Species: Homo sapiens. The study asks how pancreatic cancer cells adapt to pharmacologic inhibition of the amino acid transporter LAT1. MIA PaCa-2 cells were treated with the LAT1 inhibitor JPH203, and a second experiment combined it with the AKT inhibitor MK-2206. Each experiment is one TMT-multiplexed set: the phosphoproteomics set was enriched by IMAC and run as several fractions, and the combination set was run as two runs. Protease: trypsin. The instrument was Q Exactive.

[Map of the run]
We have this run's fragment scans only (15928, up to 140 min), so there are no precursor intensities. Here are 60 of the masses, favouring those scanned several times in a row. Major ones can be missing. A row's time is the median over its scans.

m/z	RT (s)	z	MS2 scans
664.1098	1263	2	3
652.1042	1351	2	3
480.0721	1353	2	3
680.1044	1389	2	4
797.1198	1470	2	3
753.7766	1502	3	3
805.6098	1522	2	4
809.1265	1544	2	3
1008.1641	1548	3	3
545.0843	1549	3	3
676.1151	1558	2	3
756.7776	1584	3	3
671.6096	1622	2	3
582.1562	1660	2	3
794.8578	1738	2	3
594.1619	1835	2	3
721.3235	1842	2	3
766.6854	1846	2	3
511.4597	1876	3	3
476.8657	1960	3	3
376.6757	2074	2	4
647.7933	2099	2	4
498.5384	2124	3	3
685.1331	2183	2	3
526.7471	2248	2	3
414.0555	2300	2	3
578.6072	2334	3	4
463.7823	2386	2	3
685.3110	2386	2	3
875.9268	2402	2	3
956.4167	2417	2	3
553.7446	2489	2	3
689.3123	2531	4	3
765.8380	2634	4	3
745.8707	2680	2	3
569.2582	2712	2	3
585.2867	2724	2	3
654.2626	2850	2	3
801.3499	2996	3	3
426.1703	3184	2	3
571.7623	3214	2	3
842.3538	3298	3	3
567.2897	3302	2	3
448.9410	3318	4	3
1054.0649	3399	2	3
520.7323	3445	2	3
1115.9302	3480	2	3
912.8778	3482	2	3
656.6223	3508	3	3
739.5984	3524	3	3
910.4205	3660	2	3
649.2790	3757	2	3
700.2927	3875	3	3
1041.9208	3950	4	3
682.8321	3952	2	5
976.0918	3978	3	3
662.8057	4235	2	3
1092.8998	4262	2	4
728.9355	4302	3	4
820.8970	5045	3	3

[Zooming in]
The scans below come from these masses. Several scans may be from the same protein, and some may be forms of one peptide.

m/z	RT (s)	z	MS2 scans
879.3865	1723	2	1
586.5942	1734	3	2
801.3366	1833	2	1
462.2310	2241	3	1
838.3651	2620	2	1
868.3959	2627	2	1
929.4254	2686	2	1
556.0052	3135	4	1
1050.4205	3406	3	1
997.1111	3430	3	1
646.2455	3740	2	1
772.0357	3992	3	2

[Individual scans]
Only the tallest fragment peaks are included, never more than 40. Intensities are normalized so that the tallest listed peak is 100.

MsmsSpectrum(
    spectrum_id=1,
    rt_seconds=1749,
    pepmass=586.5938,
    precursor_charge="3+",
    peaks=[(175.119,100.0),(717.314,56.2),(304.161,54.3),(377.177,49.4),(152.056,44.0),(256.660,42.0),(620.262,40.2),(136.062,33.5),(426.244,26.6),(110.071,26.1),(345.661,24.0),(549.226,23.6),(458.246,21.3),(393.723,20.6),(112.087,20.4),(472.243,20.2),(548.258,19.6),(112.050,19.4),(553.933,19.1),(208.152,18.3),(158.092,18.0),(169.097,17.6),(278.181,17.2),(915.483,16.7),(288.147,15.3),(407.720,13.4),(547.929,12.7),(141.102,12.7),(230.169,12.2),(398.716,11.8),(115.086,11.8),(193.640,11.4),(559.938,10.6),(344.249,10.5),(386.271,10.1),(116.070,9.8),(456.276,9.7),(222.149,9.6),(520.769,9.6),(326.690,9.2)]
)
Explained peaks: 175.119 y1+; 377.177 y3+; 549.226 y5+; 620.262 y6+; 717.314 y7+; 386.271 b1+; 193.640 b1++; 222.149 b2++; 158.092 y1-NH3+; 256.660 b3-H3PO4++; 407.720 b7-H3PO4++; 472.243 b8-H3PO4++; 520.769 b9-H3PO4++; 553.933 precursor-H3PO4+++; 141.102 PA-CO internal; 169.097 PA internal; 112.087 immonium R-NH3; 230.169 whole tag
Best hit: [TMT6plex]-RGS[Phospho]ASGSEPAGDSDR
Certainty: 85%
Alternative assignments: [TMT6plex]-RGSASGS[Phospho]EPAGDSDR (5%)
The peaks do not settle the modification site.

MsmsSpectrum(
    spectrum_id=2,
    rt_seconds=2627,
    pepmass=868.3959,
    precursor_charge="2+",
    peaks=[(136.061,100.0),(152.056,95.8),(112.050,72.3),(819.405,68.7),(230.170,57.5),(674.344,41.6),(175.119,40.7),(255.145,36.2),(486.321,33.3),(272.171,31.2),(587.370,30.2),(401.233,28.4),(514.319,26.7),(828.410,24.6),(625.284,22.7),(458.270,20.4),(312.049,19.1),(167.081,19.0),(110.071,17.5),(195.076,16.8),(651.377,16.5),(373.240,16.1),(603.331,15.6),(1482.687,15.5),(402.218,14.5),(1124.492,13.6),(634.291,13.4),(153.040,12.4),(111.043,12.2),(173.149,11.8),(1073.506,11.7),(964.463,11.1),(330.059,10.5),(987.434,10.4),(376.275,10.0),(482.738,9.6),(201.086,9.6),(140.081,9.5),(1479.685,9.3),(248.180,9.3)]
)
Explained peaks: 175.119 y1+; 272.171 y2+; 458.270 y4+; 674.344 y6+; 401.233 b2+; 514.319 b3+; 651.377 b4+; 255.145 y2-NH3+; 987.434 y9-H3PO4+; 1124.492 y10-H3PO4+; 964.463 b7-H3PO4+; 482.738 b7-H3PO4++; 634.291 b10-H3PO4++; 373.240 a2+; 486.321 a3+; 819.405 precursor-H3PO4++; 110.071 immonium H; 230.170 whole tag
Best hit: [TMT6plex]-GNLHES[Phospho]DSESVPR
Certainty: 99%

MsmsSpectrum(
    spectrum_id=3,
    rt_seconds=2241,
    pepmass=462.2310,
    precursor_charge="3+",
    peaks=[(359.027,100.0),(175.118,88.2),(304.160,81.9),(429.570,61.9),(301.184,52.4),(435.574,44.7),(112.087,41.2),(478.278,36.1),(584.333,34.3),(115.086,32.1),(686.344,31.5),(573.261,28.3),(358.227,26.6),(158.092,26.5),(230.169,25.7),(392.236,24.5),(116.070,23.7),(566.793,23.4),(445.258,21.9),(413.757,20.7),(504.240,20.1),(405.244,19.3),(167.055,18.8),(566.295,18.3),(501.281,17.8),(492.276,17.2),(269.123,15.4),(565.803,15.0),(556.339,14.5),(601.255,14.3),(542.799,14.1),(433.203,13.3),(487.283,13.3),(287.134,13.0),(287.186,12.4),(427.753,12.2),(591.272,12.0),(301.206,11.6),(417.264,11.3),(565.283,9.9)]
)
Explained peaks: 175.118 y1+; 304.160 y2+; 433.203 y3+; 504.240 y4+; 301.206 b1+; 358.227 b2+; 445.258 b3+; 301.184 b4++; 158.092 y1-NH3+; 287.134 y2-NH3+; 573.261 y5-H3PO4+; 686.344 y6-H3PO4+; 584.333 b4-NH3+; 392.236 b6-H3PO4++; 427.753 b7-H3PO4++; 492.276 b8-H3PO4++; 417.264 a3+; 429.570 precursor-H3PO4+++; 112.087 immonium R-NH3; 230.169 whole tag
Best hit: [TMT6plex]-AGSRLS[Phospho]AEER
Certainty: 99%

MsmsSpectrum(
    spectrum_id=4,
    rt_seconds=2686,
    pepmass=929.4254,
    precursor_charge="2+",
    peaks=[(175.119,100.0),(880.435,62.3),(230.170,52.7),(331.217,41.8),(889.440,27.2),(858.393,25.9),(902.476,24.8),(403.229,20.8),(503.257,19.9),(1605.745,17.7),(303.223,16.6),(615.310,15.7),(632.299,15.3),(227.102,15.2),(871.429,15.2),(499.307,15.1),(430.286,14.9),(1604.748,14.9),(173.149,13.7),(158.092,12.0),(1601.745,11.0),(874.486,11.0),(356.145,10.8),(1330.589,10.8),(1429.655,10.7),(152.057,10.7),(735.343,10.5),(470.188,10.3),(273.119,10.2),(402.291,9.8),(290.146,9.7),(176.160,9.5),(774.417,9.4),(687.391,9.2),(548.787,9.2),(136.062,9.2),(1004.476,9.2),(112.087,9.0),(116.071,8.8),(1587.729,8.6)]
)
Explained peaks: 175.119 y1+; 290.146 y2+; 503.257 y4+; 632.299 y5+; 858.393 y7+; 331.217 b1+; 430.286 b2+; 158.092 y1-NH3+; 273.119 y2-NH3+; 1330.589 y12-H3PO4+; 1429.655 y13-H3PO4+; 499.307 b3-H3PO4+; 687.391 b5-H3PO4+; 774.417 b6-H3PO4+; 902.476 b7-H3PO4+; 303.223 a1+; 402.291 a2+; 880.435 precursor-H3PO4++; 227.102 PE internal; 356.145 PEE internal; 470.188 PEEN internal; 112.087 immonium R-NH3; 230.170 whole tag
Best hit: [TMT6plex]-TVS[Phospho]TSSQPEENVDR
Certainty: 70%
Alternative assignments: [TMT6plex]-TVSTS[Phospho]SQPEENVDR (15%); [TMT6plex]-TVST[Phospho]SSQPEENVDR (10%); [TMT6plex]-TVSTSS[Phospho]QPEENVDR (5%)
The peaks do not settle the modification site.

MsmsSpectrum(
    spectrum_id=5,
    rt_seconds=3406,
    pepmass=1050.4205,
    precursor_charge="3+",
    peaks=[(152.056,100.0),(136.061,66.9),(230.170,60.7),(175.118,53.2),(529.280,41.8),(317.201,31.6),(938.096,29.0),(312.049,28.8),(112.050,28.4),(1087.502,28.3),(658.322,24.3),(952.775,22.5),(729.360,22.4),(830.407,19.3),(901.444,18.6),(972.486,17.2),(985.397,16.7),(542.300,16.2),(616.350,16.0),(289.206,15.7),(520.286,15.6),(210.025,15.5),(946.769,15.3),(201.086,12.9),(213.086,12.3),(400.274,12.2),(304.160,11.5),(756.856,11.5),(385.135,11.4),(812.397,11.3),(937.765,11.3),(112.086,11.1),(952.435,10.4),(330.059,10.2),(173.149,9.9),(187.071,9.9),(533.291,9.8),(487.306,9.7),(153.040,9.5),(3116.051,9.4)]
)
Explained peaks: 175.118 y1+; 304.160 y2+; 317.201 b1+; 529.280 b3+; 658.322 b4+; 729.360 b5+; 830.407 b6+; 901.444 b7+; 972.486 b8+; 1087.502 b9+; 812.397 b6-H2O+; 289.206 a1+; 112.086 immonium R-NH3; 230.170 whole tag
Best hit: [TMT6plex]-SPDEATAADQES[Phospho]EDDLS[Phospho]AS[Phospho]RTSLER
Certainty: 10%
Alternative assignments: [TMT6plex]-SPDEATAADQES[Phospho]EDDLSAS[Phospho]RTS[Phospho]LER (10%); [TMT6plex]-SPDEATAADQES[Phospho]EDDLSAS[Phospho]RT[Phospho]SLER (10%); [TMT6plex]-SPDEATAADQES[Phospho]EDDLS[Phospho]ASRTS[Phospho]LER (10%)
The peaks do not settle the modification site.

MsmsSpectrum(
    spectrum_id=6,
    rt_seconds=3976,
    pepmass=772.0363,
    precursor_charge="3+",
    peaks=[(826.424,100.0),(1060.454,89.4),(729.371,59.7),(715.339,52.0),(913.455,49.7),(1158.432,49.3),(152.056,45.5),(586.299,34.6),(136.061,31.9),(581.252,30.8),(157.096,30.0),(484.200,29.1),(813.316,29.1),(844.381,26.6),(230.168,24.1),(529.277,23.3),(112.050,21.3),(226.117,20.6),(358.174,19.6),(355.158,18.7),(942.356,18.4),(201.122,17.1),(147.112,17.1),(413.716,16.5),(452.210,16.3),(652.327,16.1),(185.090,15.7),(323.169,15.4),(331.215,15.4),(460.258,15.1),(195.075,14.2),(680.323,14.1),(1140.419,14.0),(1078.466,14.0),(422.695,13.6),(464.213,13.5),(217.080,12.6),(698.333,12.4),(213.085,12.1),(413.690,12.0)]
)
Explained peaks: none
Best hit: no peptide assigned

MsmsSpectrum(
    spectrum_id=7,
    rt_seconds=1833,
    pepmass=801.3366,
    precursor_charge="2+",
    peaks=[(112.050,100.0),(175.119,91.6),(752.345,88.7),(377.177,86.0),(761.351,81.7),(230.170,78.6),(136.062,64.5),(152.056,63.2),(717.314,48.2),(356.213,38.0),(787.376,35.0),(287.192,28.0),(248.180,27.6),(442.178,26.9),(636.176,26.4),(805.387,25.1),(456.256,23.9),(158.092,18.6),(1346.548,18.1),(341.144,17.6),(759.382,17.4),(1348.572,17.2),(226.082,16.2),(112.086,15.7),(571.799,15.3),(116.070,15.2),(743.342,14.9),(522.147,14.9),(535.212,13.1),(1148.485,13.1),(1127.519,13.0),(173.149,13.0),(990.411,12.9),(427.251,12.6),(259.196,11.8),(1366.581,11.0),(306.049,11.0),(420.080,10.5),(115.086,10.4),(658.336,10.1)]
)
Against scan 1, this peptide measures about 156.10 Da lighter. Shared peaks include that scan's y1+, y3+ and y7+.
Explained peaks: 175.119 y1+; 377.177 y3+; 717.314 y7+; 990.411 y10+; 1148.485 y12+; 287.192 b1+; 158.092 y1-NH3+; 356.213 b2-H3PO4+; 427.251 b3-H3PO4+; 658.336 b6-H3PO4+; 787.376 b7-H3PO4+; 1127.519 b11-H3PO4+; 259.196 a1+; 752.345 precursor-H3PO4++; 341.144 PAGD internal; 112.086 immonium R-NH3; 230.170 whole tag
Best hit: [TMT6plex]-GS[Phospho]ASGSEPAGDSDR
Certainty: 99%

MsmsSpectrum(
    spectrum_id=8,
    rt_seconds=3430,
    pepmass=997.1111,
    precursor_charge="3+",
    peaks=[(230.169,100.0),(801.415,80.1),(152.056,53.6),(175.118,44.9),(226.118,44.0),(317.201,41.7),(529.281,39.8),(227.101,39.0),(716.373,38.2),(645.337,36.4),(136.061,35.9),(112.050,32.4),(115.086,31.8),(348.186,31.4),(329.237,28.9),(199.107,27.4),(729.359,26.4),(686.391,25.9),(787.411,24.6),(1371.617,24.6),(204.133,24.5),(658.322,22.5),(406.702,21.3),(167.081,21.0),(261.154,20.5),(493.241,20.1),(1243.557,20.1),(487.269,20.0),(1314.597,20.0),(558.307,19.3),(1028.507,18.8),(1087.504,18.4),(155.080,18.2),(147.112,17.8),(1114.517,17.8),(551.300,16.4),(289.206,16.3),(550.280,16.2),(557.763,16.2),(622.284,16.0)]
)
Explained peaks: 175.118 y1+; 1314.597 y11+; 317.201 b1+; 529.281 b3+; 658.322 b4+; 729.359 b5+; 1087.504 b9+; 551.300 y10-H3PO4++; 289.206 a1+; 230.169 whole tag
Best hit: [TMT6plex]-SPDEATAADQESEDDLS[Phospho]ASRTSLER
Certainty: 25%
Alternative assignments: [TMT6plex]-SPDEATAADQESEDDLSAS[Phospho]RTSLER (25%); [TMT6plex]-SPDEATAADQESEDDLSASRTS[Phospho]LER (20%); [TMT6plex]-SPDEATAADQESEDDLSASRT[Phospho]SLER (15%)
The peaks do not settle the modification site.

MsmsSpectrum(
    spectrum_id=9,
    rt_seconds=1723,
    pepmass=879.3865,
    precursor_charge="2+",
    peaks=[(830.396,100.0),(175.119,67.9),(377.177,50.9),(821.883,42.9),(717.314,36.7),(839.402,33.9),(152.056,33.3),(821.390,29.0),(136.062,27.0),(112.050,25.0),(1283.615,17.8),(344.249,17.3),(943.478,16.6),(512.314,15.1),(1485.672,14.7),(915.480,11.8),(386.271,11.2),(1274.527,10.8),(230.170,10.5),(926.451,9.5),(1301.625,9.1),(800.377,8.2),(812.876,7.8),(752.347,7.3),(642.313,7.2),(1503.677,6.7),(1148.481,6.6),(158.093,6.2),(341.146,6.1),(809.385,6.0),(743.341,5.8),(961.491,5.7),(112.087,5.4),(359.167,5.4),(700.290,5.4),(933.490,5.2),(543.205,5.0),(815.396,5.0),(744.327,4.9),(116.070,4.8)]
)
Same neutral mass as scan 1, in a different charge state and at about the same time. Shared peaks include scan 1's b1+, y1+, y3+ and y7+.
Explained peaks: 175.119 y1+; 377.177 y3+; 717.314 y7+; 1148.481 y12+; 386.271 b1+; 158.093 y1-NH3+; 359.167 y3-H2O+; 700.290 y7-NH3+; 1274.527 y14-H3PO4+; 512.314 b3-H3PO4+; 943.478 b8-H3PO4+; 1283.615 b12-H3PO4+; 642.313 b12-H3PO4++; 1485.672 b14-H3PO4+; 743.341 b14-H3PO4++; 830.396 precursor-H3PO4++; 341.146 PAGD internal; 543.205 PAGDSD internal; 112.087 immonium R-NH3; 230.170 whole tag
Best hit: [TMT6plex]-RGS[Phospho]ASGSEPAGDSDR
Certainty: 85%

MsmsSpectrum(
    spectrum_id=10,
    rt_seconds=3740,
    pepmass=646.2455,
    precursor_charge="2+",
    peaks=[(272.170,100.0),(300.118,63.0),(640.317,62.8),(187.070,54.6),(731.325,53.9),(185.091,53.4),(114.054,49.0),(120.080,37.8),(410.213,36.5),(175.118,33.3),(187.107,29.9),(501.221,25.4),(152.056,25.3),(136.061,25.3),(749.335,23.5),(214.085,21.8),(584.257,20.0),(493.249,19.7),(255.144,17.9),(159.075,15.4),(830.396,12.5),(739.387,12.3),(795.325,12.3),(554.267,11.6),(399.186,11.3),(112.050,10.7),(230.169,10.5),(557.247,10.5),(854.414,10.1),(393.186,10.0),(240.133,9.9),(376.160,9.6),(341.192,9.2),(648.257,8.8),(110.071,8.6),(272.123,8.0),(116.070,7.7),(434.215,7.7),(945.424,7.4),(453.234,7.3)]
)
Explained peaks: 175.118 y1+; 272.170 y2+; 114.054 b1+; 185.091 b2+; 300.118 b3+; 399.186 b4+; 255.144 y2-NH3+; 341.192 y3-H3PO4+; 501.221 y4-H3PO4+; 648.257 y5-H3PO4+; 795.325 y6-H3PO4+; 272.123 a3+; 159.075 AD-CO internal; 187.070 AD internal; 120.080 immonium F
Best hit: [Acetyl]-AADVFM[Oxidation]C[Carbamidomethyl]S[Phospho]PR
Certainty: 99%

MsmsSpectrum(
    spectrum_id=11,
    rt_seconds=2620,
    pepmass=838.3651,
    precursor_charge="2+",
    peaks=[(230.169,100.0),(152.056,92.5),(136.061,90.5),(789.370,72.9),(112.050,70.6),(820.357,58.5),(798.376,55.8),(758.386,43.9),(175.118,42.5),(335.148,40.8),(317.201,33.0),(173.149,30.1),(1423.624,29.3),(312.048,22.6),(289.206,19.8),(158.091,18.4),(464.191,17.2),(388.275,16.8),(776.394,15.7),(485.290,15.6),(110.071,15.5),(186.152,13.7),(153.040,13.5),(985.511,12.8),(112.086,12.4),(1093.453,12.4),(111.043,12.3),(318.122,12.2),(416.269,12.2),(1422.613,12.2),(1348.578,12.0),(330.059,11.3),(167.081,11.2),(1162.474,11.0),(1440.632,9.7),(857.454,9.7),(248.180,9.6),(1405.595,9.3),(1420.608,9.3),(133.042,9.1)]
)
Explained peaks: 175.118 y1+; 335.148 y2+; 464.191 y3+; 820.357 y6+; 1093.453 y9+; 317.201 b1+; 416.269 b2+; 158.091 y1-NH3+; 318.122 y2-NH3+; 1162.474 y10-H3PO4+; 485.290 b3-H3PO4+; 758.386 b6-H3PO4+; 857.454 b7-H3PO4+; 985.511 b8-H3PO4+; 289.206 a1+; 388.275 a2+; 789.370 precursor-H3PO4++; 112.086 immonium R-NH3; 133.042 immonium C(cam); 230.169 whole tag
Best hit: [TMT6plex]-SVS[Phospho]GTDVQEEC[Carbamidomethyl]R
Certainty: 98%

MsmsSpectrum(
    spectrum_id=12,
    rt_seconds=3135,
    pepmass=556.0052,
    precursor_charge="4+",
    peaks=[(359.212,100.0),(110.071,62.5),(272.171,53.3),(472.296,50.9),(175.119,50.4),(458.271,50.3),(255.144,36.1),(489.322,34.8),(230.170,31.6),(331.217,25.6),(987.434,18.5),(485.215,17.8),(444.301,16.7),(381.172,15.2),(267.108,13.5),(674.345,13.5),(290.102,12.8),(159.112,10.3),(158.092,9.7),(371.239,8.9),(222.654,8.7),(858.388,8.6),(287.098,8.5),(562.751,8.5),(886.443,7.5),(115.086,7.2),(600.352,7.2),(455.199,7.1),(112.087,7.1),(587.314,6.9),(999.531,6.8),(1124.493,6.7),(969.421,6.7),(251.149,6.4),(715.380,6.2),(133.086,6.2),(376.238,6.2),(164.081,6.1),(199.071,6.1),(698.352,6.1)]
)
Against scan 2, this peptide measures about 485.21 Da heavier. The peaks in common include scan 2's y1+, y2+, y4+ and y6+. Shifted by that mass: scan 2's b2+ to 886.443 (b6+ here), b3+ to 999.531 (b7+ here).
Explained peaks: 175.119 y1+; 272.171 y2+; 371.239 y3+; 458.271 y4+; 587.314 y5+; 674.345 y6+; 359.212 b1+; 472.296 b2+; 600.352 b3+; 715.380 b4+; 886.443 b6+; 999.531 b7+; 158.092 y1-NH3+; 255.144 y2-NH3+; 858.388 y8-H3PO4+; 987.434 y9-H3PO4+; 1124.493 y10-H3PO4+; 562.751 y10-H3PO4++; 698.352 b4-NH3+; 331.217 a1+; 444.301 a2+; 251.149 LH internal; 267.108 HE internal; 287.098 N[Deamidated]GN internal; 110.071 immonium H; 112.087 immonium R-NH3; 230.170 whole tag
Best hit: [TMT6plex]-EIQN[Deamidated]GNLHES[Phospho]DSESVPR
Certainty: 90%

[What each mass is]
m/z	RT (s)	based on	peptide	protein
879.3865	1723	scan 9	[TMT6plex]-RGS[Phospho]ASGSEPAGDSDR	HLCS
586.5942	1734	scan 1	[TMT6plex]-RGS[Phospho]ASGSEPAGDSDR (site uncertain)	HLCS
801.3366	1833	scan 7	[TMT6plex]-GS[Phospho]ASGSEPAGDSDR	HLCS
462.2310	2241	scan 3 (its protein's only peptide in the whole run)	[TMT6plex]-AGSRLS[Phospho]AEER	STX12 (rests on one peptide)
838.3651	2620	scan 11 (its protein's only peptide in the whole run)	[TMT6plex]-SVS[Phospho]GTDVQEEC[Carbamidomethyl]R	NASP (rests on one peptide)
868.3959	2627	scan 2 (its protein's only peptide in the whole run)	[TMT6plex]-GNLHES[Phospho]DSESVPR	KTN1 (rests on one peptide)
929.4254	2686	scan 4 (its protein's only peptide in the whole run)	[TMT6plex]-TVS[Phospho]TSSQPEENVDR (site uncertain)	ABL2 (rests on one peptide)
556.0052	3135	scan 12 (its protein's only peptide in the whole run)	[TMT6plex]-EIQN[Deamidated]GNLHES[Phospho]DSESVPR	KTN1 (rests on one peptide)
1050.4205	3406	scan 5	[TMT6plex]-SPDEATAADQES[Phospho]EDDLS[Phospho]AS[Phospho]RTSLER (only a guess)	FARP1, if the peptide is right
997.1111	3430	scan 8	[TMT6plex]-SPDEATAADQESEDDLS[Phospho]ASRTSLER (site uncertain)	FARP1
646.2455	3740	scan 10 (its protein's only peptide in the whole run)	[Acetyl]-AADVFM[Oxidation]C[Carbamidomethyl]S[Phospho]PR	MLXIP (rests on one peptide)
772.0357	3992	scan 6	unknown	-

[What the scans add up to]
- Scans 1, 7 and 9: 2 peptides of Biotin--protein ligase (HLCS, P50747). These scans cover residues 77-91 of its 726 residues.
- Scans 2 and 12: 2 peptides of Kinectin (KTN1, Q86UP2). These scans cover residues 66-82 of its 1357 residues.